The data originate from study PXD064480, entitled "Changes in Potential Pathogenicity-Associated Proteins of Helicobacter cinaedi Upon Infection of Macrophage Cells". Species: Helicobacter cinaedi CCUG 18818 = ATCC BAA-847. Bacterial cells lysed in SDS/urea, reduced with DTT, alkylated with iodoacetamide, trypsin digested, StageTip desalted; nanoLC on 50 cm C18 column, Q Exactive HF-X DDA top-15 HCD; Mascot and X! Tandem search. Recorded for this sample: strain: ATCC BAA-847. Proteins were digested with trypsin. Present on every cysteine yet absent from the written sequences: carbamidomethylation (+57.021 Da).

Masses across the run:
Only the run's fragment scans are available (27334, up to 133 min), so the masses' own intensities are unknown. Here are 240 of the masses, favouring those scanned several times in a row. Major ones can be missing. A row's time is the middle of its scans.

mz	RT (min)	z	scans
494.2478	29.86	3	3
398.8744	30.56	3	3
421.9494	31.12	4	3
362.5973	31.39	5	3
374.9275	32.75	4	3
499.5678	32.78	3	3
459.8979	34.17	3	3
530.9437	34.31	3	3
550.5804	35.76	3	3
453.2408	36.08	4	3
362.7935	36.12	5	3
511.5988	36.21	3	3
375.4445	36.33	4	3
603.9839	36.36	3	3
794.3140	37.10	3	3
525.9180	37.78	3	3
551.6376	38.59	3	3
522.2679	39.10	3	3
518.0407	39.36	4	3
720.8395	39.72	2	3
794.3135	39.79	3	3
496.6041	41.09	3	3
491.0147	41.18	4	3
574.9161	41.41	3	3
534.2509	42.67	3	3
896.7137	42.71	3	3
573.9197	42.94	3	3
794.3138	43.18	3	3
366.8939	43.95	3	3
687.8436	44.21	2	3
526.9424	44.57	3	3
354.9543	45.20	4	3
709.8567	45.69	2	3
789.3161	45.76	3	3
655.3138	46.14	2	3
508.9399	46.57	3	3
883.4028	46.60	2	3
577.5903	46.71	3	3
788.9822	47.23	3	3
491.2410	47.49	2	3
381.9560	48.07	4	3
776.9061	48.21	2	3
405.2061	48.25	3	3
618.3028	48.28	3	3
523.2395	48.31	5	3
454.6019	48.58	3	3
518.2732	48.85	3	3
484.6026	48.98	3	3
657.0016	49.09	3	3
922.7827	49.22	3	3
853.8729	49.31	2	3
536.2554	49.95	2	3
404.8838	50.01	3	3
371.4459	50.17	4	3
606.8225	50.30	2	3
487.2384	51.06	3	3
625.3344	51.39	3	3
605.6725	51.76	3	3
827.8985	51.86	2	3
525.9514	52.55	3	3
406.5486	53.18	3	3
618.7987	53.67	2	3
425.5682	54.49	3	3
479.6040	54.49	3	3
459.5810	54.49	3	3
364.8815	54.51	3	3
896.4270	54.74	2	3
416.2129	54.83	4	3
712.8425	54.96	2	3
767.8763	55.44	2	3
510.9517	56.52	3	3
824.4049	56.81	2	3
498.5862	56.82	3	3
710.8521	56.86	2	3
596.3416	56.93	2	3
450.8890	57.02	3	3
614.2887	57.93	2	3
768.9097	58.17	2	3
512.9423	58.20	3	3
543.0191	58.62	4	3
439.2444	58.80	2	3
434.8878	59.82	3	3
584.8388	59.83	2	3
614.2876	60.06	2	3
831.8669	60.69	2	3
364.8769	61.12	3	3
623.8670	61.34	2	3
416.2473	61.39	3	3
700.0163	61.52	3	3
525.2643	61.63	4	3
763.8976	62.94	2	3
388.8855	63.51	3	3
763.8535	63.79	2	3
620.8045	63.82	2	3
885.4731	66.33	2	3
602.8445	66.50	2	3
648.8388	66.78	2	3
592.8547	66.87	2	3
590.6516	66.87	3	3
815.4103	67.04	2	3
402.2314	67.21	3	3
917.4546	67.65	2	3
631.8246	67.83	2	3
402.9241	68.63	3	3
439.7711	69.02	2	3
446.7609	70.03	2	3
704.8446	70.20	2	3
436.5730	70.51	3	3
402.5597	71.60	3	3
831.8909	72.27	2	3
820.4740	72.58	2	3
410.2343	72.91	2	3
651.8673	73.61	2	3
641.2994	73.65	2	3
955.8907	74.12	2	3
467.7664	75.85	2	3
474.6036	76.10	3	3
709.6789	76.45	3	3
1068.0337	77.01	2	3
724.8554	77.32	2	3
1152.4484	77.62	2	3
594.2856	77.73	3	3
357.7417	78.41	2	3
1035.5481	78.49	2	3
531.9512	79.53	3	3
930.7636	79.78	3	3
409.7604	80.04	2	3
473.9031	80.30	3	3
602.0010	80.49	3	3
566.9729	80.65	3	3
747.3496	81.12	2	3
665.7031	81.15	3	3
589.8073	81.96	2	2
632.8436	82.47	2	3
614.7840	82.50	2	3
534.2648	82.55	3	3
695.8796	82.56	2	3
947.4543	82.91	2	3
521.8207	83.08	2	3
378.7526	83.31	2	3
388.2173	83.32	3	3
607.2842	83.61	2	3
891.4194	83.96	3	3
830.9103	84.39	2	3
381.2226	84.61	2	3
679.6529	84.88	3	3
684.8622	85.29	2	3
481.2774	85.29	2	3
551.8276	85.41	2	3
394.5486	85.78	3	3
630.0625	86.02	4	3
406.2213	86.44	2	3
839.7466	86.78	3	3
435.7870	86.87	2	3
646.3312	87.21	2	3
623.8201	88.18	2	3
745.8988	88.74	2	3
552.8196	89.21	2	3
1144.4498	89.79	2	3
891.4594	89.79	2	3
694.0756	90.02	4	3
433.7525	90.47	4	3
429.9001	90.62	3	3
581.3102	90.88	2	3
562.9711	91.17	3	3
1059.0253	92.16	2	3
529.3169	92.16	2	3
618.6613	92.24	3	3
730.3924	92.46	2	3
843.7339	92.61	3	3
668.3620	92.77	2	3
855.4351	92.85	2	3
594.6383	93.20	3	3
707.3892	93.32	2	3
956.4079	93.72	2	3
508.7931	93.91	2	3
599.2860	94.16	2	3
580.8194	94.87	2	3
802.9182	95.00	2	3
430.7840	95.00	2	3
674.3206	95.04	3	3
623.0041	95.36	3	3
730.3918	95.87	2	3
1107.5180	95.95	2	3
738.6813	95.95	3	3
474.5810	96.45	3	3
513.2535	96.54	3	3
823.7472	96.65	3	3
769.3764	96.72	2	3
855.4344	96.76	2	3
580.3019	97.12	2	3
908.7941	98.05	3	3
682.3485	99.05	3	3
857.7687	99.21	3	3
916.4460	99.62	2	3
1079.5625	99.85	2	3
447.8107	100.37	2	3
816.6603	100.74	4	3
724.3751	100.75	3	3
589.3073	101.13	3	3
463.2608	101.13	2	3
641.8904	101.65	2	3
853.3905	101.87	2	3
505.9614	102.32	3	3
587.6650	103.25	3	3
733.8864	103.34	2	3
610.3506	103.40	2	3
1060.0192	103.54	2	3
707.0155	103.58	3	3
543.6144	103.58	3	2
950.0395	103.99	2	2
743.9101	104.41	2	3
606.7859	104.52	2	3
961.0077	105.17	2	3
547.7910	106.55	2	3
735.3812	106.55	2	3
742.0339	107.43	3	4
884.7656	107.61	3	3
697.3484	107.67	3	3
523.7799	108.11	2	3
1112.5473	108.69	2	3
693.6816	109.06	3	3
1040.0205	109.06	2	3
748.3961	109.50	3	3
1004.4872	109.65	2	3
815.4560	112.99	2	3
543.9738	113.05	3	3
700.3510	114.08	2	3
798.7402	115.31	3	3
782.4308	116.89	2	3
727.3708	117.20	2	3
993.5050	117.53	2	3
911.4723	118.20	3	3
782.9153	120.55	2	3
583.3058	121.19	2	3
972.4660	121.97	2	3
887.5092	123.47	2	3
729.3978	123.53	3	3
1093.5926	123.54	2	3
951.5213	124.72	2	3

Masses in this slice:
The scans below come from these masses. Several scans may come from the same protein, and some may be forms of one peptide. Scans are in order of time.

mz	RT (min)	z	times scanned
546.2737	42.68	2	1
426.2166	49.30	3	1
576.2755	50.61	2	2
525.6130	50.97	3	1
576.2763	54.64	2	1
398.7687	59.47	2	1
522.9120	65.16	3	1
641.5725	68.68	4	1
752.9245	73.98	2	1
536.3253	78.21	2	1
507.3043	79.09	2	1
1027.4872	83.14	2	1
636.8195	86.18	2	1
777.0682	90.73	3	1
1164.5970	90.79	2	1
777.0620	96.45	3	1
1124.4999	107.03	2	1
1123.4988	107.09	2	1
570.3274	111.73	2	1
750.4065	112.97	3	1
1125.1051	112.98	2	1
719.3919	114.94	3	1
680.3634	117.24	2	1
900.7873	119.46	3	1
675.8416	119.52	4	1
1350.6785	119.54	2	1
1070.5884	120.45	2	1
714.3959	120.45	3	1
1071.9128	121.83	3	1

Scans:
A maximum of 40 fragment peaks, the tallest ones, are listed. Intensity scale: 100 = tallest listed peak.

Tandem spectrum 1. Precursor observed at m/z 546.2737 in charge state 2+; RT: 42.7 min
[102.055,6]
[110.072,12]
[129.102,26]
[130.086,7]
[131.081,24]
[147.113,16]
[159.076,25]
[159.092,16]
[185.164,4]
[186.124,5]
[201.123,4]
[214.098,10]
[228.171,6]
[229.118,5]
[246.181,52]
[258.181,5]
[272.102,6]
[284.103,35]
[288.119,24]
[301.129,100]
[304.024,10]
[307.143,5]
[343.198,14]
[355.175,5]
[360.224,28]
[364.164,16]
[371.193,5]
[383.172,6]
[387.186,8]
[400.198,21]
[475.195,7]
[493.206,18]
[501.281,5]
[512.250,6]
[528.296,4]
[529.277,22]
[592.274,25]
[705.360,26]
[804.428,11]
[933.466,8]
Candidates, best first:
- SAEVIVEGCK - 0.99
Protein: Large ribosomal subunit protein uL24 (rplX, A0AAI8QGK7)
Fragment annotation: Imm-E 102.055, y_1-H2O 129.102, y_1-NH3 130.086, a_2 131.081, y_1 147.113, b_2 159.076, b_3 288.119, y_2 307.143, y_3 364.164, b_4 387.186, y_4-H2O 475.195, y_4 493.206, y_5 592.274, y_6 705.360, y_7 804.428, y_8 933.466

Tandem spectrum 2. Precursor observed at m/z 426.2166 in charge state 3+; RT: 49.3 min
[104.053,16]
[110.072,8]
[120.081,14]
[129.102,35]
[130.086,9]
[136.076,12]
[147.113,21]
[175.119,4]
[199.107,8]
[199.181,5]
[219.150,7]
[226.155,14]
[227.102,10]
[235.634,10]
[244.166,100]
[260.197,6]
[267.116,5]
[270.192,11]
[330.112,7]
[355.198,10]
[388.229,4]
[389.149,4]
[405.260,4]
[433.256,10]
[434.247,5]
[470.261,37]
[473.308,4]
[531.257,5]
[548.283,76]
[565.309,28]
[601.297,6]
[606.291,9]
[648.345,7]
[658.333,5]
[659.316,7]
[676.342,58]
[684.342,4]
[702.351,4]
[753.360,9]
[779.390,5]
Candidates, best first:
- RLYDQMPEPK - 0.99
Protein: NADH-quinone oxidoreductase subunit B (nuoB, A0AAI8QFS7)
Fragment annotation: Imm-M 104.053, y_1-H2O 129.102, y_1-NH3 130.086, Imm-Y 136.076, y_1 147.113, internal-PE-CO 199.107, y_2-H2O 226.155, internal-PE 227.102, y_4 2+ 235.634, y_2 244.166, b_2 270.192, y_3-H2O 355.198, a_3 405.260, b_3 433.256, y_4 470.261, b_4-NH3 531.257, b_4 548.283, y_5 601.297, a_5 648.345, b_5-H2O 658.333, b_5-NH3 659.316, b_5 676.342

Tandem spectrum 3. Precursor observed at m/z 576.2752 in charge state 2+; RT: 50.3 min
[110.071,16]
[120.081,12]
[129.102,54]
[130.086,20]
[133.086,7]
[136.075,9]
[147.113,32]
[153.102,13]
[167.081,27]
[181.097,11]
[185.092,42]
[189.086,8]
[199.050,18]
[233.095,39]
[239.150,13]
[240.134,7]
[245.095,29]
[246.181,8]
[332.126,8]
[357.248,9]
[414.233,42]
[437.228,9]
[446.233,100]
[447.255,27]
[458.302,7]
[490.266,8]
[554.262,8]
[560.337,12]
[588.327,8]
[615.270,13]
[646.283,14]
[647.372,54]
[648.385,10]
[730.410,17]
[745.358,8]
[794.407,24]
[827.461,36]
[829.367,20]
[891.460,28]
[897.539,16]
Candidates, best first:
- EMPM[Oxidation]SISNVK - 0.99
Protein: Large ribosomal subunit protein uL24 (rplX, A0AAI8QGK7)
Fragment annotation: y_1-H2O 129.102, y_1-NH3 130.086, y_1 147.113, a_2 233.095, internal-PM[Oxidation] 245.095, y_2 246.181, internal-PM[Oxidation]S 332.126, y_8-CH4SO 2+ 414.233, y_8-H2O 2+ 437.228, y_8 2+ 446.233, y_4 447.255, y_5 560.337, internal-PM[Oxidation]SISN 646.283, y_6 647.372, y_7-CH4SO 730.410, y_7 794.407, y_8-CH4SO 827.461, y_8 891.460

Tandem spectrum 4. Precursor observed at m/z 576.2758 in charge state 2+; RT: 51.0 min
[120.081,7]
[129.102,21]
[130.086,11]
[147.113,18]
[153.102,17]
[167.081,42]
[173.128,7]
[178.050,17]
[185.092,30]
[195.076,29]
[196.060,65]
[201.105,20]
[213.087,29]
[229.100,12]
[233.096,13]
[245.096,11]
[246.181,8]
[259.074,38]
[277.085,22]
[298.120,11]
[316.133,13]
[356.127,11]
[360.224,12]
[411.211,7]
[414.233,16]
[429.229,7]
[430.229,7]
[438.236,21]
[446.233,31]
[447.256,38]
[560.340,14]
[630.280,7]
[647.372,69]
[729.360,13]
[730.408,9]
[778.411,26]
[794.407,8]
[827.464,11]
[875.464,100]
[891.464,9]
Same precursor as scan 3. A modification may sit on another residue here, which would move the fragments between the two sites. Shared peaks include that scan's y_1, y_2, y_4, y_5 and y_6.
Candidates, best first:
- EM[Oxidation]PMSISNVK - 0.99
Protein: Large ribosomal subunit protein uL24 (rplX, A0AAI8QGK7)
Fragment annotation: y_1-H2O 129.102, y_1-NH3 130.086, y_1 147.113, internal-PM-CO 201.105, b_2-CH4SO 213.087, internal-PM 229.100, internal-M[Oxidation]P 245.096, y_2 246.181, b_2-H2O 259.074, b_2 277.085, internal-PMS-H2O 298.120, internal-PMS 316.133, b_3-H2O 356.127, y_3 360.224, internal-ISNV 414.233, y_8-H2O 2+ 429.229, y_4-NH3 430.229, y_8 2+ 438.236, y_4 447.256, y_5 560.340, y_6 647.372, y_7 778.411, y_8 875.464

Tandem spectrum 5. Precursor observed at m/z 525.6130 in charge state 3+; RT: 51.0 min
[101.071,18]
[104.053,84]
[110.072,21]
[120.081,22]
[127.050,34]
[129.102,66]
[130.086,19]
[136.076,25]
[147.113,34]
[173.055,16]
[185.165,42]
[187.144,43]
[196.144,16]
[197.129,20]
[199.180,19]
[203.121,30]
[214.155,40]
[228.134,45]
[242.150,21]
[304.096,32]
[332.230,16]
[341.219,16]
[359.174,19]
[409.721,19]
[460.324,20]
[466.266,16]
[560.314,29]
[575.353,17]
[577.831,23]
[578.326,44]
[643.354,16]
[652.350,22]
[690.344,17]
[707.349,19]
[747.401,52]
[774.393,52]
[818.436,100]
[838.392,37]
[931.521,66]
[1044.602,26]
Candidates, best first:
- GDMVQIIAGDDKGKK - 0.99
Protein: Large ribosomal subunit protein uL24 (rplX, A0AAI8QGK7)
Fragment annotation: Imm-Q 101.071, Imm-M 104.053, y_1-H2O 129.102, y_1-NH3 130.086, y_1 147.113, b_2 173.055, internal-QI-CO 214.155, internal-VQ 228.134, internal-QI 242.150, b_3 304.096, y_3 332.230, internal-VQI 341.219, internal-MVQ 359.174, y_8 2+ 409.721, y_4 460.324, y_9 2+ 466.266, y_5 575.353, y_11-H2O 2+ 577.831, y_11-NH3 2+ 578.326, y_7 747.401, y_8 818.436, y_9 931.521, y_10 1044.602

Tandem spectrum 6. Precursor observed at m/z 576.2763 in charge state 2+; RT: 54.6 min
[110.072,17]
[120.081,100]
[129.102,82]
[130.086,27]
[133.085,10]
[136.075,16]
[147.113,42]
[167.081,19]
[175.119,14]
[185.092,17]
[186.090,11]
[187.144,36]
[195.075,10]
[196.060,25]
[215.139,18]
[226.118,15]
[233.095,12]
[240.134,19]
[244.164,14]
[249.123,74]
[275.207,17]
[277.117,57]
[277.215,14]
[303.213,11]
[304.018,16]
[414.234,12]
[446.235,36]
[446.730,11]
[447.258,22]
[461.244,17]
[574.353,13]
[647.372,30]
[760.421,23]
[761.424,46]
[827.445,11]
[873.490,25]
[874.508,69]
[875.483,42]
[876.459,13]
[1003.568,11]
Same precursor as scan 4, but 4 min later. A modification may sit on another residue here, which would move the fragments between the two sites. The peaks in common include scan 4's y_1, y_4 and y_6.
Candidates, best first:
- EMPM[Oxidation]SISNVK - 0.90
Protein: Large ribosomal subunit protein uL24 (rplX, A0AAI8QGK7)
Fragment annotation: y_1-H2O 129.102, y_1-NH3 130.086, y_1 147.113, a_2 233.095, y_8-CH4SO 2+ 414.234, y_8 2+ 446.235, y_4 447.258, y_6 647.372

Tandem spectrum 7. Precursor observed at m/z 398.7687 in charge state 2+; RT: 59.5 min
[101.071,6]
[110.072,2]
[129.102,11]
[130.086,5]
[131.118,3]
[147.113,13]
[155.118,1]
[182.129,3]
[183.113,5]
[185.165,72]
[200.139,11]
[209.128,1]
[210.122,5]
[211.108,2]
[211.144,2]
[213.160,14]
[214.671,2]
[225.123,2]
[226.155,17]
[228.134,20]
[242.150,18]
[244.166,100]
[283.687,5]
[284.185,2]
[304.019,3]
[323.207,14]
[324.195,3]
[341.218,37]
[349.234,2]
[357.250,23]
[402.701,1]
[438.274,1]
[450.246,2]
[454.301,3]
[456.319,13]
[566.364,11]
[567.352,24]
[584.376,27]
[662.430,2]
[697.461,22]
Candidates, best first:
- VLQVLPK - 0.99
Protein: Large ribosomal subunit protein uL24 (rplX, A0AAI8QGK7)
Fragment annotation: Imm-Q 101.071, y_1-H2O 129.102, y_1-NH3 130.086, y_1 147.113, a_2 185.165, internal-QV-CO 200.139, internal-LP 211.144, b_2 213.160, y_2-H2O 226.155, internal-QV 228.134, internal-LQ 242.150, y_2 244.166, b_3-H2O 323.207, b_3-NH3 324.195, b_3 341.218, y_6 2+ 349.234, y_3 357.250, internal-QVLP 438.274, internal-LQVL 454.301, y_4 456.319, y_5-NH3 567.352, y_5 584.376, y_6 697.461

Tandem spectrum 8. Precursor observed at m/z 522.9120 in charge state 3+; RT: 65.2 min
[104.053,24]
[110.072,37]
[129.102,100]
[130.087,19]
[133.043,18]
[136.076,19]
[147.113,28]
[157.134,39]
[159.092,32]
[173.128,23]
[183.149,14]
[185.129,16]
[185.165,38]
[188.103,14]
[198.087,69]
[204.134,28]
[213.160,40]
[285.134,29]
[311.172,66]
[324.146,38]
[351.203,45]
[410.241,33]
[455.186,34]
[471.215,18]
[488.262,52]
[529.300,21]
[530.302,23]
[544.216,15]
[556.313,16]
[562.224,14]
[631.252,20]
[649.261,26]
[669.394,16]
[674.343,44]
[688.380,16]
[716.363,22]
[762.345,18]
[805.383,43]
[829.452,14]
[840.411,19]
Candidates, best first: unassigned

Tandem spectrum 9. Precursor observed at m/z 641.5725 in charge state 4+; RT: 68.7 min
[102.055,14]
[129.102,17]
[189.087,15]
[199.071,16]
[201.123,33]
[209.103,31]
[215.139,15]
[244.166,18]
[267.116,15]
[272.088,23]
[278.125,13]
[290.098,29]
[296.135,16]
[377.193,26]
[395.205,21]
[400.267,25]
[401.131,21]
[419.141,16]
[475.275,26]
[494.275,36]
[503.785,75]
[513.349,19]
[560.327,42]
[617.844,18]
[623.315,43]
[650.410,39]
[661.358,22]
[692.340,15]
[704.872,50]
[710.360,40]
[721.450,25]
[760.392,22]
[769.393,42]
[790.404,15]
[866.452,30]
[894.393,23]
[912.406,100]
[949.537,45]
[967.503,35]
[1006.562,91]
Candidates, best first: no confident match

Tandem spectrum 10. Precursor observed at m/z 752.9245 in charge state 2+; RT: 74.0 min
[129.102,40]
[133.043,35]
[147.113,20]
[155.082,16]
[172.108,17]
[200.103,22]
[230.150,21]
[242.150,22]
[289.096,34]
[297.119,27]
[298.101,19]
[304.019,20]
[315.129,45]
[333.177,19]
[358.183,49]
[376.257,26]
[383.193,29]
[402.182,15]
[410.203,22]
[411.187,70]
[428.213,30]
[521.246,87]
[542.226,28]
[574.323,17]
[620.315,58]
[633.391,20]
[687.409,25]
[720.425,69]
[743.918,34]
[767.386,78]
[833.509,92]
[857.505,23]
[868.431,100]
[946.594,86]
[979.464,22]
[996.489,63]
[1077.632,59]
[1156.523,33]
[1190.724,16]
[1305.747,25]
Candidates, best first:
- QADLMIISGTVTKK - 0.99
Protein: NADH-quinone oxidoreductase subunit B (nuoB, A0AAI8QFS7)
Fragment annotation: y_1-H2O 129.102, y_1 147.113, a_2 172.108, b_2 200.103, internal-TK 230.150, b_3-H2O 297.119, b_3-NH3 298.101, b_3 315.129, y_3 376.257, b_4-H2O 410.203, b_4-NH3 411.187, b_4 428.213, b_5-NH3 542.226, y_6 633.391, y_7 720.425, precursor-H2O 2+ 743.918, y_8 833.509, y_9 946.594, y_10 1077.632, y_11 1190.724, y_12 1305.747

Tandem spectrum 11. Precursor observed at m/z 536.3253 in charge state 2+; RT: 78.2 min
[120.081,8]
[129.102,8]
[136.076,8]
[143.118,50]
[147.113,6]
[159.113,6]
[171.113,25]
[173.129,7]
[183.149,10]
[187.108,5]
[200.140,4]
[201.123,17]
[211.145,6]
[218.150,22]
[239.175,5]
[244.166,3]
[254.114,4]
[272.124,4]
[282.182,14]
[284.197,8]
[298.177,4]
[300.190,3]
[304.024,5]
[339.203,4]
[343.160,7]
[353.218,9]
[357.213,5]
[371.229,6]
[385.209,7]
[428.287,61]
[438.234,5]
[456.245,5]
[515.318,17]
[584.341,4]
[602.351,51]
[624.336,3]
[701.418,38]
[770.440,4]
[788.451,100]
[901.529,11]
Candidates, best first:
- GLISVSSPIAK - 0.99
Protein: Transcription elongation factor GreA (greA, A0ABN0BBT5)
Fragment annotation: y_1-H2O 129.102, a_2 143.118, y_1 147.113, internal-SV-CO 159.113, b_2 171.113, internal-PI-CO 183.149, internal-SV 187.108, y_2-H2O 200.140, y_2-NH3 201.123, internal-PI 211.145, y_2 218.150, internal-SSP-H2O 254.114, internal-SSP 272.124, internal-PIA 282.182, b_3 284.197, internal-SPI 298.177, internal-ISV 300.190, b_4-H2O 353.218, b_4 371.229, internal-SSPI 385.209, y_4 428.287, y_5 515.318, y_6-H2O 584.341, y_6 602.351, y_7 701.418, y_8-H2O 770.440, y_8 788.451, y_9 901.529

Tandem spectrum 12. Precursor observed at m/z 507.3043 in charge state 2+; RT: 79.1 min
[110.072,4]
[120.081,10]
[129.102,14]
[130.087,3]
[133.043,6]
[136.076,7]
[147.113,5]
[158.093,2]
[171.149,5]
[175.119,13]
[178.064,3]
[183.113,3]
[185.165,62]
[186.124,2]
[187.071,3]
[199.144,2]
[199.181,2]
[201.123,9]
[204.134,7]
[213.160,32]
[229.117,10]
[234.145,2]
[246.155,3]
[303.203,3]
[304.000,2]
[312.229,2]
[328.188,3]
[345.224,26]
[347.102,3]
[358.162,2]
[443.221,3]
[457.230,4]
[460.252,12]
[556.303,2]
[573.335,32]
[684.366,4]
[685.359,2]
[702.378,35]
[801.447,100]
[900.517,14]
Candidates, best first:
- IVVEIDVAR - 0.99
Protein: Transcription elongation factor GreA (greA, A0ABN0BBT5)
Fragment annotation: y_1-NH3 158.093, internal-VV-CO 171.149, y_1 175.119, a_2 185.165, internal-VV 199.144, internal-VE-CO 201.123, b_2 213.160, internal-VE 229.117, y_2 246.155, b_3 312.229, internal-VVE 328.188, y_3 345.224, internal-EID 358.162, y_4-NH3 443.221, internal-VEID 457.230, y_4 460.252, y_5-NH3 556.303, y_5 573.335, y_6-H2O 684.366, y_6 702.378, y_7 801.447, y_8 900.517

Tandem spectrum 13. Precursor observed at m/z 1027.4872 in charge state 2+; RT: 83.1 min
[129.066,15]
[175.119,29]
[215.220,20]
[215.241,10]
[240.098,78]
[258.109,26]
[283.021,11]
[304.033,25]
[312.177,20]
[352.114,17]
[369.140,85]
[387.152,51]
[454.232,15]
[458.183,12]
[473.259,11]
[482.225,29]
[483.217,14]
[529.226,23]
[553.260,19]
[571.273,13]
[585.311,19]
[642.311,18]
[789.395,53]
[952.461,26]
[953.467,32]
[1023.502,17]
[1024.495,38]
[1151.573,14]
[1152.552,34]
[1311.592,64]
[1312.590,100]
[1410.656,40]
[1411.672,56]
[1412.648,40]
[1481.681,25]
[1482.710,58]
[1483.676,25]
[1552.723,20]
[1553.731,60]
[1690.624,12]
Candidates, best first:
- EQEIAAVCQAYGFSSVHR at M+2 - 0.99
Protein: LmbE family protein (HCBAA847_0809, A0AAI8MN96)
Fragment annotation: y_1 175.119, b_2-H2O 240.098, b_2 258.109, y_2 312.177, b_3-H2O 369.140, b_3 387.152, b_4-H2O 482.225, b_5-H2O 553.260, b_5 571.273, y_5 585.311, b_6 642.311, y_7 789.395, y_8 952.461, y_8 13C 953.467, y_9 1023.502, y_10 1151.573, y_11 1311.592, y_11 13C 1312.590, y_12 1410.656, y_13 1481.681, y_14 1552.723, y_14 13C 1553.731

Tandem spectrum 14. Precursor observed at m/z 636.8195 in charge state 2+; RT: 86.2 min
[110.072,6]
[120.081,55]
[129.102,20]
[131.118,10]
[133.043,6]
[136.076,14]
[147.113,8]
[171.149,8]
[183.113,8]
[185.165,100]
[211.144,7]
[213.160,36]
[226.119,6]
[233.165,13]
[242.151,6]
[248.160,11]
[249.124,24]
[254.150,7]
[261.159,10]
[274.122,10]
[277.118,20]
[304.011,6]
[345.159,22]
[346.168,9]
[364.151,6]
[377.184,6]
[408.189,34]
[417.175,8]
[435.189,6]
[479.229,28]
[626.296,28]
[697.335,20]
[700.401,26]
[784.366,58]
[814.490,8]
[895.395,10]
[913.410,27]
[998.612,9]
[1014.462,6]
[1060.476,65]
Candidates, best first:
- VIFESAFACTK - 0.99
Protein: LmbE family protein (HCBAA847_0809, A0AAI8MN96)
Fragment annotation: Imm-F 120.081, y_1-H2O 129.102, Imm-C(cam) 133.043, y_1 147.113, a_2 185.165, b_2 213.160, internal-IF-CO 233.165, y_2 248.160, internal-FE-CO 249.124, internal-IF 261.159, internal-FE 277.118, internal-FES 364.151, internal-SAFA 377.184, y_3 408.189, internal-FESA 435.189, y_4 479.229, y_5 626.296, y_6 697.335, y_7 784.366, y_8-H2O 895.395, y_8 913.410, y_9 1060.476

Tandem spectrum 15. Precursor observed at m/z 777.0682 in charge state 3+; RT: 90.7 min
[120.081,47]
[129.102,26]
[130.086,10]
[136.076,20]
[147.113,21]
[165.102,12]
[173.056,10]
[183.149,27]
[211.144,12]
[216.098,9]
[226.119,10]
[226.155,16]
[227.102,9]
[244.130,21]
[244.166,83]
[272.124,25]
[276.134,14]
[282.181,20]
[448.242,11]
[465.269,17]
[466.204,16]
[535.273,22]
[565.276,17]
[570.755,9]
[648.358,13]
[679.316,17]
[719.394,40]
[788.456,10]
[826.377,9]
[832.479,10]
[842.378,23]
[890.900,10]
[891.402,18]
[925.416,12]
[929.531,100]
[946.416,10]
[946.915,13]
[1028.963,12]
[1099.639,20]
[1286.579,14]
Candidates, best first:
- AEHQVNYTQSAGLPIALSSVDK at M+1 - 0.99
Protein: NADH-quinone oxidoreductase subunit B (nuoB, A0AAI8QFS7)
Fragment annotation: y_1-H2O 129.102, y_1-NH3 130.086, Imm-Y 136.076, y_1 147.113, internal-LP-CO 183.149, internal-LP 211.144, internal-QS 216.098, y_2-H2O 244.130, internal-PIA 282.181, y_4 448.242, y_9 2+ 465.269, b_4 466.204, y_5 535.273, b_5 565.276, b_10-H2O 2+ 570.755, y_6 648.358, b_6 679.316, y_7 719.394, y_8 832.479, b_7 842.378, b_8-H2O 925.416, y_9 929.531, y_11 1099.639, b_12 1286.579

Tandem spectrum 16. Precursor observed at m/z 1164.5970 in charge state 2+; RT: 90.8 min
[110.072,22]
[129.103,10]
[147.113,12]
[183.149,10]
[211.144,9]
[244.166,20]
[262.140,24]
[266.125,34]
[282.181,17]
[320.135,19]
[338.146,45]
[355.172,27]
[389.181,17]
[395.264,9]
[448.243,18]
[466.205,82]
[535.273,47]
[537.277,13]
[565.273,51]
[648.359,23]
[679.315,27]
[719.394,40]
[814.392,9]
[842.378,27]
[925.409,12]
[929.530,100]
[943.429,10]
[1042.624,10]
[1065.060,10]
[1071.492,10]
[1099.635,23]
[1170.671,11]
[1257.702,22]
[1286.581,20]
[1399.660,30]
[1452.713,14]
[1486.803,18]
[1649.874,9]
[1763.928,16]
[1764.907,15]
Candidates, best first:
- AEHQVNYTQSAGLPIALSSVDK - 0.99
Protein: NADH-quinone oxidoreductase subunit B (nuoB, A0AAI8QFS7)
Fragment annotation: Imm-H 110.072, y_1-H2O 129.103, y_1 147.113, internal-LP-CO 183.149, internal-LP 211.144, y_2 262.140, internal-HQ 266.125, internal-PIA 282.181, b_3-H2O 320.135, b_3 338.146, internal-LPIA 395.264, y_4 448.243, b_4 466.205, y_5 535.273, a_5 537.277, b_5 565.273, y_6 648.359, b_6 679.315, y_7 719.394, b_7 842.378, b_8-H2O 925.409, y_9 929.530, b_8 943.429, y_10 1042.624, b_9 1071.492, y_11 1099.635, y_12 1170.671, y_13 1257.702, b_12 1286.581, b_13 1399.660, y_15 1486.803, y_16 1649.874, y_17 1763.928

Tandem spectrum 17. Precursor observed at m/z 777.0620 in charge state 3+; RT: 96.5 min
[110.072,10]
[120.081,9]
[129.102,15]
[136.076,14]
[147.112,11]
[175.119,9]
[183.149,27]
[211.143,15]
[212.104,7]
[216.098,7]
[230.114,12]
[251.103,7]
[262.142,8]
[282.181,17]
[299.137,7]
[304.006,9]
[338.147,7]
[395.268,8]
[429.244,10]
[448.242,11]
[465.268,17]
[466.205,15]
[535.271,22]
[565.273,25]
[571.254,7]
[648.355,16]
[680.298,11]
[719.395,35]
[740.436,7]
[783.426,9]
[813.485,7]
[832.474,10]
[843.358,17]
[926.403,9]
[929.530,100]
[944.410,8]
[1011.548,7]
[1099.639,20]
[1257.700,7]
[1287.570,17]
Relative to scan 16, this peptide measures about 0.98 Da heavier. Recurring here: scan 16's y_2, y_4, y_5, y_6, y_7, y_9, y_11 and y_13. Moved by the same mass: that scan's b_6 to 680.298, b_7 to 843.358, b_8 to 944.410, b_12 to 1287.570.
Candidates, best first:
- AEHQVN[Deamidated]YTQSAGLPIALSSVDK - 0.99
Protein: NADH-quinone oxidoreductase subunit B (nuoB, A0AAI8QFS7)
Fragment annotation: Imm-H 110.072, y_1-H2O 129.102, Imm-Y 136.076, y_1 147.112, internal-LP-CO 183.149, internal-LP 211.143, internal-TQ-H2O 212.104, internal-QS 216.098, internal-TQ 230.114, y_2 262.142, internal-PIA 282.181, b_3 338.147, internal-LPIA 395.268, y_4 448.242, y_9 2+ 465.268, b_4 466.205, y_5 535.271, b_5 565.273, b_10-H2O 2+ 571.254, y_6 648.355, b_6 680.298, y_7 719.395, y_8 832.474, b_7 843.358, b_8-H2O 926.403, y_9 929.530, b_8 944.410, y_11 1099.639, y_13 1257.700, b_12 1287.570

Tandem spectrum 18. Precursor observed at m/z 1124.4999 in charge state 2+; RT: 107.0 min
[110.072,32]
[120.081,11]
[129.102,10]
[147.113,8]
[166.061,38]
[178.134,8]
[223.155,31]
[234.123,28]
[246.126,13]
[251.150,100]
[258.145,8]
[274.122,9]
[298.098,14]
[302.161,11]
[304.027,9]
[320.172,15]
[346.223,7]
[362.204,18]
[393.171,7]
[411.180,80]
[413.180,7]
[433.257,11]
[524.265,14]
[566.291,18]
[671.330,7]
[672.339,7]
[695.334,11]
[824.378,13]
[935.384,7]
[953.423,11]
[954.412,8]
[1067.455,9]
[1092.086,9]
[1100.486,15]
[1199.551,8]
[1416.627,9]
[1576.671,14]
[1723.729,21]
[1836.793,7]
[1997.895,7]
Candidates, best first:
- IHCIFCTDVFEEEGFSQK at M+2 - 0.99
Protein: LmbE family protein (HCBAA847_0809, A0AAI8MN96)
Fragment annotation: Imm-H 110.072, Imm-F 120.081, y_1-H2O 129.102, y_1 147.113, a_2 223.155, internal-CI-CO 246.126, b_2 251.150, y_2-NH3 258.145, internal-CI 274.122, internal-HC 298.098, y_3 362.204, b_3-H2O 393.171, b_3 411.180, b_4 524.265, y_5 566.291, b_5 671.330, b_5 13C 672.339, y_6 695.334, y_7 824.378, y_8 953.423, y_9 1100.486, y_10 1199.551

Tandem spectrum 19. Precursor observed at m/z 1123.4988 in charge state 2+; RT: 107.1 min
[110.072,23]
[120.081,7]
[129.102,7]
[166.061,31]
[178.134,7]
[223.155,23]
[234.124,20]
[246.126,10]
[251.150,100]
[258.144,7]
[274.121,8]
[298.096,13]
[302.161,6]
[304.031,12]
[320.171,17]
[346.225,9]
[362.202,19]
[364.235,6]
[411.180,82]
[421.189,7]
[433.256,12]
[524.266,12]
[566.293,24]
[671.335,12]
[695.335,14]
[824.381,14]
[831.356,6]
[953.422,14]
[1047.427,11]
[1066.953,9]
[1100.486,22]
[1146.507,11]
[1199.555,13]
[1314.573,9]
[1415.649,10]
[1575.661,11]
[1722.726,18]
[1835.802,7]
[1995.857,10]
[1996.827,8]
Candidates, best first:
- IHCIFCTDVFEEEGFSQK - 0.99
Protein: LmbE family protein (HCBAA847_0809, A0AAI8MN96)
Fragment annotation: Imm-H 110.072, Imm-F 120.081, y_1-H2O 129.102, a_2 223.155, internal-CI-CO 246.126, b_2 251.150, y_2-NH3 258.144, internal-CI 274.121, internal-HC 298.096, y_3 362.202, b_3 411.180, internal-CIF 421.189, b_4 524.266, y_5 566.293, b_5 671.335, y_6 695.335, y_7 824.381, b_6 831.356, y_8 953.422, b_8 1047.427, y_17 2+ 1066.953, y_9 1100.486, b_9 1146.507, y_10 1199.555, y_11 1314.573, y_12 1415.649, y_13 1575.661, y_14 1722.726, y_15 1835.802, y_16 1995.857

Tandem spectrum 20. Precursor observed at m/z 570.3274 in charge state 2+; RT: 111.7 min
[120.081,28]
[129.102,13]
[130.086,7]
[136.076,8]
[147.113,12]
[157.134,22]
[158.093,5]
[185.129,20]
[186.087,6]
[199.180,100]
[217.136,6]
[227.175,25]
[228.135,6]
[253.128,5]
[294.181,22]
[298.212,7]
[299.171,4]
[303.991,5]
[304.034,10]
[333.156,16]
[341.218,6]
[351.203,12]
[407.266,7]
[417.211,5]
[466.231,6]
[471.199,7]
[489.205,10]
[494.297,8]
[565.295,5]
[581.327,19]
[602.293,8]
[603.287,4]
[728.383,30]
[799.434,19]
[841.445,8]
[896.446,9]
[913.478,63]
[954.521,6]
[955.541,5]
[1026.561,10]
Candidates, best first:
- IINAFSSIFK - 0.99
Protein: LmbE family protein (HCBAA847_0809, A0AAI8MN96)
Fragment annotation: Imm-F 120.081, y_1-H2O 129.102, y_1-NH3 130.086, y_1 147.113, internal-NA-CO 158.093, internal-NA 186.087, a_2 199.180, b_2 227.175, internal-IN 228.135, y_2 294.181, internal-INA 299.171, internal-NAF 333.156, b_3 341.218, y_3 407.266, y_4 494.297, y_5 581.327, y_7 799.434, y_8-NH3 896.446, y_8 913.478, y_9 1026.561

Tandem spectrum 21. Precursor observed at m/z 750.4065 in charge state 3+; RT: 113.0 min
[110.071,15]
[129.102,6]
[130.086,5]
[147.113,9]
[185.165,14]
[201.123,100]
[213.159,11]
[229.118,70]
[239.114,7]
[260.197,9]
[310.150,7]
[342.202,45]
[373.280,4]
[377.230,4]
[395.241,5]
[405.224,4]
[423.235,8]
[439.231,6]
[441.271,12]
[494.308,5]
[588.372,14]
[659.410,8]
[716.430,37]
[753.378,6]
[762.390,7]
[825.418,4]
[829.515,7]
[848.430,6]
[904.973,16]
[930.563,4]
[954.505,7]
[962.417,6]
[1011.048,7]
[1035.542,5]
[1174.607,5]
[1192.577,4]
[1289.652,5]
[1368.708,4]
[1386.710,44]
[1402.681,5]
Candidates, best first:
- DILVIATHPDDETLGAGGTLLK - 0.99
Protein: LmbE family protein (HCBAA847_0809, A0AAI8MN96)
Fragment annotation: Imm-H 110.071, y_1-H2O 129.102, y_1-NH3 130.086, y_1 147.113, internal-LV-CO 185.165, a_2 201.123, internal-LV 213.159, b_2 229.118, internal-TH 239.114, y_2 260.197, internal-ATH 310.150, b_3 342.202, y_3 373.280, internal-IATH 423.235, b_4 441.271, y_6 588.372, y_7 659.410, y_8 716.430, y_15-H2O 2+ 753.378, y_15 2+ 762.390, y_9 829.515, y_17 2+ 848.430, y_18 2+ 904.973, y_10 930.563, y_19 2+ 954.505, y_20 2+ 1011.048, y_13 1289.652, y_14-H2O 1368.708, y_14 1386.710, b_13-H2O 1402.681

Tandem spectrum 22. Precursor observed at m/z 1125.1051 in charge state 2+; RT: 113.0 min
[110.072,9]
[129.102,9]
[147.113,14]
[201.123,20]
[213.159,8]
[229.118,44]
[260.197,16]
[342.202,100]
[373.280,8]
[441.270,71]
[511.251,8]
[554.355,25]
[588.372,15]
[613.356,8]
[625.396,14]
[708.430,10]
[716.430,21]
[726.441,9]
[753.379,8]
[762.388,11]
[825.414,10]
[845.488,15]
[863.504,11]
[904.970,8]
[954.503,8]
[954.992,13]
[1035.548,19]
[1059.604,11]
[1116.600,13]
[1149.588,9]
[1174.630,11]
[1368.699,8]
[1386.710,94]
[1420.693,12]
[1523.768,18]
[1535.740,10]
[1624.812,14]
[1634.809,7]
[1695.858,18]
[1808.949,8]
The same neutral mass as scan 21, in a different charge state and at about the same time. The peaks in common include scan 21's y_2, y_3, y_6, y_8, y_14, y_15 2+, y_18 2+ and y_19 2+.
Candidates, best first:
- DILVIATHPDDETLGAGGTLLK - 0.99
Protein: LmbE family protein (HCBAA847_0809, A0AAI8MN96)
Fragment annotation: Imm-H 110.072, y_1-H2O 129.102, y_1 147.113, a_2 201.123, internal-LV 213.159, b_2 229.118, y_2 260.197, b_3 342.202, y_3 373.280, b_4 441.270, b_5 554.355, y_6 588.372, b_6 625.396, b_7-H2O 708.430, y_8 716.430, b_7 726.441, y_15-H2O 2+ 753.379, y_15 2+ 762.388, b_8-H2O 845.488, b_8 863.504, y_18 2+ 904.970, y_19 2+ 954.503, y_11 1059.604, precursor-NH3 2+ 1116.600, y_12 1174.630, y_14-H2O 1368.699, y_14 1386.710, b_13 1420.693, y_15 1523.768, y_16 1624.812, y_17 1695.858, y_18 1808.949

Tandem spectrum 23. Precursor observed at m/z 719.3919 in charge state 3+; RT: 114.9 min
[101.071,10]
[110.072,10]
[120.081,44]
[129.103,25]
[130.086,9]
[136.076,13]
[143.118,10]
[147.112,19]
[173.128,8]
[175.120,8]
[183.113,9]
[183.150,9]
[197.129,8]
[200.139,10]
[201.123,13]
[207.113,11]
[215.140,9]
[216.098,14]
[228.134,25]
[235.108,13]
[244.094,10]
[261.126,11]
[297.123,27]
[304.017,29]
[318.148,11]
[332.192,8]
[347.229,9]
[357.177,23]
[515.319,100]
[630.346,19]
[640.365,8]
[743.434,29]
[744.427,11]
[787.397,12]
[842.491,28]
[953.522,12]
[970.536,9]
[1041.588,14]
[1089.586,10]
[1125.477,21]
Candidates, best first:
- INELGLM[Oxidation]LSQAQVIDPASLK - 0.99
Protein: Transcription elongation factor GreA (greA, A0ABN0BBT5)
Fragment annotation: Imm-Q 101.071, y_1-H2O 129.103, y_1-NH3 130.086, y_1 147.112, a_2 200.139, y_4-NH3 2+ 201.123, internal-SQ 216.098, b_2 228.134, internal-NE 244.094, internal-LM[Oxidation] 261.126, internal-GLM[Oxidation] 318.148, y_3 347.229, b_3 357.177, y_5 515.319, y_6 630.346, b_6 640.365, y_7 743.434, b_7 787.397, y_8 842.491, y_9-NH3 953.522, y_10 1041.588

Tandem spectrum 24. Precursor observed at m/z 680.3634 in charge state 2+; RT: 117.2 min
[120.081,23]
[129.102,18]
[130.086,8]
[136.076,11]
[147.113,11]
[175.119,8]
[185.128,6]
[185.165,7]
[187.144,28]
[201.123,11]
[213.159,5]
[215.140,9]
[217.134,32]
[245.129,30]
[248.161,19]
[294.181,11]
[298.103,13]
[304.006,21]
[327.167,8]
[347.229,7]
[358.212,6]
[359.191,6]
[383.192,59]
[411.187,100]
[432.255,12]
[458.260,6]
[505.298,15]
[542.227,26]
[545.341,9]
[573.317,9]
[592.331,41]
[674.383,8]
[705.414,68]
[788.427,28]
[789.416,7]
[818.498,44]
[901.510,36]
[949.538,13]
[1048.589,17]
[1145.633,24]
Candidates, best first:
- [Gln->pyro-Glu]-QADLMIISGTVTK - 0.99
Protein: NADH-quinone oxidoreductase subunit B (nuoB, A0AAI8QFS7)
Fragment annotation: y_1-H2O 129.102, y_1-NH3 130.086, y_1 147.113, internal-IS 201.123, y_2 248.161, b_3 298.103, y_3 347.229, internal-ISGT 359.191, a_4 383.192, b_4 411.187, y_5 505.298, b_5 542.227, y_6 592.331, y_7 705.414, y_8 818.498, y_9 949.538

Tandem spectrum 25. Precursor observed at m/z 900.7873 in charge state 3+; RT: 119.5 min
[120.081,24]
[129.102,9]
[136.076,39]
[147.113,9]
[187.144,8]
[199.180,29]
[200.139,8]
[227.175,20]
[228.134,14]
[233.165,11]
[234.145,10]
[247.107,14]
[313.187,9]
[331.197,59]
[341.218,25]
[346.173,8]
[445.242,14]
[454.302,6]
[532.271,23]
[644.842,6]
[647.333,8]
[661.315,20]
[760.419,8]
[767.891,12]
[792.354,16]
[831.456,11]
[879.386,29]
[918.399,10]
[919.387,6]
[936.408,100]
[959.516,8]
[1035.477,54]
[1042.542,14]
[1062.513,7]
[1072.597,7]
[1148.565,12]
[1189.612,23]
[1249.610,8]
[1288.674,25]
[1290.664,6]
Candidates, best first:
- ILNLDTDKEFVYTLVGSMESNPSK - 0.99
Protein: Transcription elongation factor GreA (greA, A0ABN0BBT5)
Fragment annotation: Imm-F 120.081, y_1-H2O 129.102, Imm-Y 136.076, y_1 147.113, a_2 199.180, internal-LN-CO 200.139, b_2 227.175, internal-LN 228.134, y_2 234.145, y_3-H2O 313.187, y_3 331.197, b_3 341.218, y_4 445.242, b_4 454.302, y_5 532.271, b_11 2+ 644.842, y_6 661.315, b_13-H2O 2+ 767.891, y_7 792.354, y_8 879.386, y_9-H2O 918.399, y_9-NH3 919.387, y_9 936.408, y_10 1035.477, b_9 1042.542, y_11 1148.565, b_10 1189.612, y_12 1249.610, b_11 1288.674
Looks chimeric with: FINTNLLNEKELSILQAIEATQAK (3+), giving y_6 647.333, y_7 760.419, y_8 831.456, y_9 959.516, y_10 1072.597

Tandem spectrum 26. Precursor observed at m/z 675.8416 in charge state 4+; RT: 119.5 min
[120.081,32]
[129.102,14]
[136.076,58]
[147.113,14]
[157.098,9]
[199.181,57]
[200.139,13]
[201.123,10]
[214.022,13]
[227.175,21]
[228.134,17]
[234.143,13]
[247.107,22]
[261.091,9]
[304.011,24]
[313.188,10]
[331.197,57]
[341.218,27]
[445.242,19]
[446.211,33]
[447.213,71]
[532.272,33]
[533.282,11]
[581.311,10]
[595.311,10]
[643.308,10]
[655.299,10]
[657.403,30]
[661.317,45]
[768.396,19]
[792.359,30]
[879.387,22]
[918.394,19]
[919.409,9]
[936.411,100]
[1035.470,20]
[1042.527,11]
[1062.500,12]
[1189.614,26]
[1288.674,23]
The same neutral mass as scan 25, at another charge and at about the same time. Recurring here: that scan's y_3, y_4, y_5, y_6, y_7, y_8, y_9 and y_10.
Candidates, best first:
- ILNLDTDKEFVYTLVGSMESNPSK - 0.99
Protein: Transcription elongation factor GreA (greA, A0ABN0BBT5)
Fragment annotation: Imm-F 120.081, y_1-H2O 129.102, Imm-Y 136.076, y_1 147.113, y_3-H2O 2+ 157.098, a_2 199.181, internal-LN-CO 200.139, b_2 227.175, internal-LN 228.134, y_2 234.143, internal-ME 261.091, y_3-H2O 313.188, y_3 331.197, b_3 341.218, y_4 445.242, y_5 532.272, b_10 2+ 595.311, y_6-H2O 643.308, y_6 661.317, b_13-NH3 2+ 768.396, y_7 792.359, y_8 879.387, y_9-H2O 918.394, y_9 936.411, y_10 1035.470, b_9 1042.527, b_10 1189.614, b_11 1288.674

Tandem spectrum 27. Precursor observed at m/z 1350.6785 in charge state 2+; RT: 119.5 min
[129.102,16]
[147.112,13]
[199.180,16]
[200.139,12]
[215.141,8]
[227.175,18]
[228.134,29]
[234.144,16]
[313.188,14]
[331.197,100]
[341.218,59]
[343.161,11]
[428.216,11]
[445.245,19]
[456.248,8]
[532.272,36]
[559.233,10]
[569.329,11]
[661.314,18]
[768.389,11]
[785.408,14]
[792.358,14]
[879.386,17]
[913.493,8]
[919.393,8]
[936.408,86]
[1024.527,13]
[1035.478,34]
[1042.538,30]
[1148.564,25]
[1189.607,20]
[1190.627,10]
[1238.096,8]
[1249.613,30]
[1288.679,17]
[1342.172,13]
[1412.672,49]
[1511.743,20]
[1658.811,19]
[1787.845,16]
The same neutral mass as scan 25, at another charge and at about the same time. The peaks in common include that scan's y_5, y_6, y_7, y_8, y_9, y_10, y_11 and y_12.
Candidates, best first:
- ILNLDTDKEFVYTLVGSMESNPSK - 0.99
Protein: Transcription elongation factor GreA (greA, A0ABN0BBT5)
Fragment annotation: y_1-H2O 129.102, y_1 147.112, a_2 199.180, internal-LN-CO 200.139, b_2 227.175, internal-LN 228.134, y_2 234.144, y_3-H2O 313.188, y_3 331.197, b_3 341.218, internal-NLD 343.161, y_4-NH3 428.216, y_4 445.245, internal-LNLD 456.248, y_5 532.272, b_5 569.329, y_6 661.314, b_7 785.408, y_7 792.358, y_8 879.386, b_8 913.493, y_9 936.408, b_9-H2O 1024.527, y_10 1035.478, b_9 1042.538, y_11 1148.564, b_10 1189.607, y_12 1249.613, b_11 1288.679, precursor-NH3 2+ 1342.172, y_13 1412.672, y_14 1511.743, y_15 1658.811, y_16 1787.845

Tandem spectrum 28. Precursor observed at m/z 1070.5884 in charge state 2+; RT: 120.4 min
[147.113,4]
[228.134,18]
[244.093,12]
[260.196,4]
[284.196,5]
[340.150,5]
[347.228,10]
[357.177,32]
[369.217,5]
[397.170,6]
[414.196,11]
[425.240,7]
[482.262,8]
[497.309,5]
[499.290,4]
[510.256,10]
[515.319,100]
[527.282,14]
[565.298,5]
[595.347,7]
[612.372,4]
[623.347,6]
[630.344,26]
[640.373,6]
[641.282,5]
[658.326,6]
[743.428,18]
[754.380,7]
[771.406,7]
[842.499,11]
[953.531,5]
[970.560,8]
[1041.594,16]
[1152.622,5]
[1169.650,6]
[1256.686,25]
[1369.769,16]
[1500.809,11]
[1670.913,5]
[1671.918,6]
Relative to scan 23, the neutral mass is about 15.99 Da lighter. The peaks in common include that scan's b_3, y_1, y_3, y_5, y_6, y_7, y_8 and y_10. Moved by the same mass: scan 23's b_7 to 771.406.
Candidates, best first:
- INELGLMLSQAQVIDPASLK - 0.99
Protein: Transcription elongation factor GreA (greA, A0ABN0BBT5)
Fragment annotation: y_1 147.113, b_2 228.134, internal-NE 244.093, y_2 260.196, internal-LGL 284.196, b_3-NH3 340.150, y_3 347.228, b_3 357.177, internal-NELG 414.196, internal-VIDP 425.240, y_5-H2O 497.309, a_5 499.290, b_5-NH3 510.256, y_5 515.319, b_5 527.282, y_6 630.344, y_7 743.428, b_7-NH3 754.380, b_7 771.406, y_8 842.499, y_9 970.560, y_10 1041.594, y_11 1169.650, y_12 1256.686, y_13 1369.769, y_14 1500.809, y_16 1670.913, y_16 13C 1671.918

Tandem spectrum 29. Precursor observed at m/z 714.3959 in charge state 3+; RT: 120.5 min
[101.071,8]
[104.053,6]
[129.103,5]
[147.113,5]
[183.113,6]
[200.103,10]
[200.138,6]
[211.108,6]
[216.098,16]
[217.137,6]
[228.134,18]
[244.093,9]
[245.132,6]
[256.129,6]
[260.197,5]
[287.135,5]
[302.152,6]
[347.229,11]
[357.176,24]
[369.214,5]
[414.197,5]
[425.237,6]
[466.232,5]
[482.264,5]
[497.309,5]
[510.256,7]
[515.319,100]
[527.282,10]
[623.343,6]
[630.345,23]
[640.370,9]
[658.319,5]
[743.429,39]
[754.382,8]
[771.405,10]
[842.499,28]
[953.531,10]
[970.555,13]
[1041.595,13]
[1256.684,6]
Candidates, best first:
- INELGLMLSQAQVIDPASLK at M+1 - 0.99
Protein: Transcription elongation factor GreA (greA, A0ABN0BBT5)
Fragment annotation: Imm-Q 101.071, Imm-M 104.053, y_1-H2O 129.103, y_1 147.113, internal-QA 200.103, a_2 200.138, b_2-NH3 211.108, internal-SQ 216.098, internal-LM-CO 217.137, b_2 228.134, internal-NE 244.093, internal-LM 245.132, internal-PAS 256.129, y_2 260.197, internal-SQA 287.135, internal-GLM 302.152, y_3 347.229, b_3 357.176, internal-PASL 369.214, internal-NELG 414.197, internal-VIDP 425.237, y_5-H2O 497.309, b_5-NH3 510.256, y_5 515.319, b_5 527.282, b_6-NH3 623.343, y_6 630.345, b_6 640.370, y_7 743.429, b_7-NH3 754.382, b_7 771.405, y_8 842.499, y_9 970.555, y_10 1041.595, y_12 1256.684

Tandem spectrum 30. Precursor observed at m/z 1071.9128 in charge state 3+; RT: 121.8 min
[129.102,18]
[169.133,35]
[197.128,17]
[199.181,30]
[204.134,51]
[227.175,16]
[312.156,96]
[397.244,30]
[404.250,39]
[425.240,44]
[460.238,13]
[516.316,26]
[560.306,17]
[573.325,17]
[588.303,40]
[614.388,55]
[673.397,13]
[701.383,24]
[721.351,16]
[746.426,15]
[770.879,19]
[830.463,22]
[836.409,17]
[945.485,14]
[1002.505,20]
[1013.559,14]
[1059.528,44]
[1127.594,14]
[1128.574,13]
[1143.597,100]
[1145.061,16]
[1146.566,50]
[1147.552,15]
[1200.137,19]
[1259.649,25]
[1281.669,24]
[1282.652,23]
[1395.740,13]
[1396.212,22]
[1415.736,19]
Candidates, best first:
- IIPVDIYLPGCAPRPETLQYAVMVLQQK at M+1 - 0.90
Protein: NADH-quinone oxidoreductase subunit B (nuoB, A0AAI8QFS7)
Fragment annotation: y_1-H2O 129.102, a_2 199.181, b_2 227.175, internal-PVD 312.156, internal-IPVD 425.240, y_4 516.316, internal-PVDIY 588.303, y_6 746.426, y_20 2+ 1143.597, y_21 2+ 1200.137, y_22 2+ 1281.669

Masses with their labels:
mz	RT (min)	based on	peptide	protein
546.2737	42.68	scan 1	SAEVIVEGCK	rplX
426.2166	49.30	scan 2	RLYDQMPEPK	nuoB
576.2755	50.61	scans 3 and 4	EM[Oxidation]PMSISNVK	rplX
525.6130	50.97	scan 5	GDMVQIIAGDDKGKK	rplX
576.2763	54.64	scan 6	EMPM[Oxidation]SISNVK	rplX
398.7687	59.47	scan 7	VLQVLPK	rplX
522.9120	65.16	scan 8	no label	-
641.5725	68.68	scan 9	no label	-
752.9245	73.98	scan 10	QADLMIISGTVTKK	nuoB
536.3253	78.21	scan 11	GLISVSSPIAK	greA
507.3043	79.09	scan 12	IVVEIDVAR	greA
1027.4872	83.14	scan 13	EQEIAAVCQAYGFSSVHR at M+2	LmbE family protein (A0AAI8MN96)
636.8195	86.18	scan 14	VIFESAFACTK	LmbE family protein (A0AAI8MN96)
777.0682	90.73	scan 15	AEHQVNYTQSAGLPIALSSVDK at M+1	nuoB
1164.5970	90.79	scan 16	AEHQVNYTQSAGLPIALSSVDK	nuoB
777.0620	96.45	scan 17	AEHQVN[Deamidated]YTQSAGLPIALSSVDK	nuoB
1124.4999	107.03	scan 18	IHCIFCTDVFEEEGFSQK at M+2	LmbE family protein (A0AAI8MN96)
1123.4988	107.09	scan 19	IHCIFCTDVFEEEGFSQK	LmbE family protein (A0AAI8MN96)
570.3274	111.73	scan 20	IINAFSSIFK	LmbE family protein (A0AAI8MN96)
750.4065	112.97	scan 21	DILVIATHPDDETLGAGGTLLK	LmbE family protein (A0AAI8MN96)
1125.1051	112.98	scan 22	DILVIATHPDDETLGAGGTLLK	LmbE family protein (A0AAI8MN96)
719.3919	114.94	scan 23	INELGLM[Oxidation]LSQAQVIDPASLK	greA
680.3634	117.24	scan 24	[Gln->pyro-Glu]-QADLMIISGTVTK	nuoB
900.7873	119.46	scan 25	ILNLDTDKEFVYTLVGSMESNPSK	greA
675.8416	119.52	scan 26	ILNLDTDKEFVYTLVGSMESNPSK	greA
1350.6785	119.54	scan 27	ILNLDTDKEFVYTLVGSMESNPSK	greA
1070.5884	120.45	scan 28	INELGLMLSQAQVIDPASLK	greA
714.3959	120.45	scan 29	INELGLMLSQAQVIDPASLK at M+1	greA
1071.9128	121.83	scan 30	IIPVDIYLPGCAPRPETLQYAVMVLQQK at M+1	nuoB

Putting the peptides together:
- Scans 1, 3, 4, 5, 6 and 7: 4 peptides of Large ribosomal subunit protein uL24 (rplX, A0AAI8QGK7). These scans cover residues 9-23, 26-42 and 63-72 of its 78 residues.
- Scans 2, 10, 15, 16, 17, 24 and 30: 5 peptides of NADH-quinone oxidoreductase subunit B (nuoB, A0AAI8QFS7). These scans cover residues 2-23, 70-83, 90-99 and 126-153 of its 169 residues.
- Scans 11, 12, 23, 25, 26, 27, 28 and 29: 4 peptides of Transcription elongation factor GreA (greA, A0ABN0BBT5). These scans cover residues 28-36, 61-80 and 92-126 of its 162 residues.
- Scans 13, 14, 18, 19, 20, 21 and 22: 5 peptides of LmbE family protein (HCBAA847_0809, A0AAI8MN96). These scans cover residues 9-30, 38-55, 61-78, 94-103 and 124-134 of its 250 residues.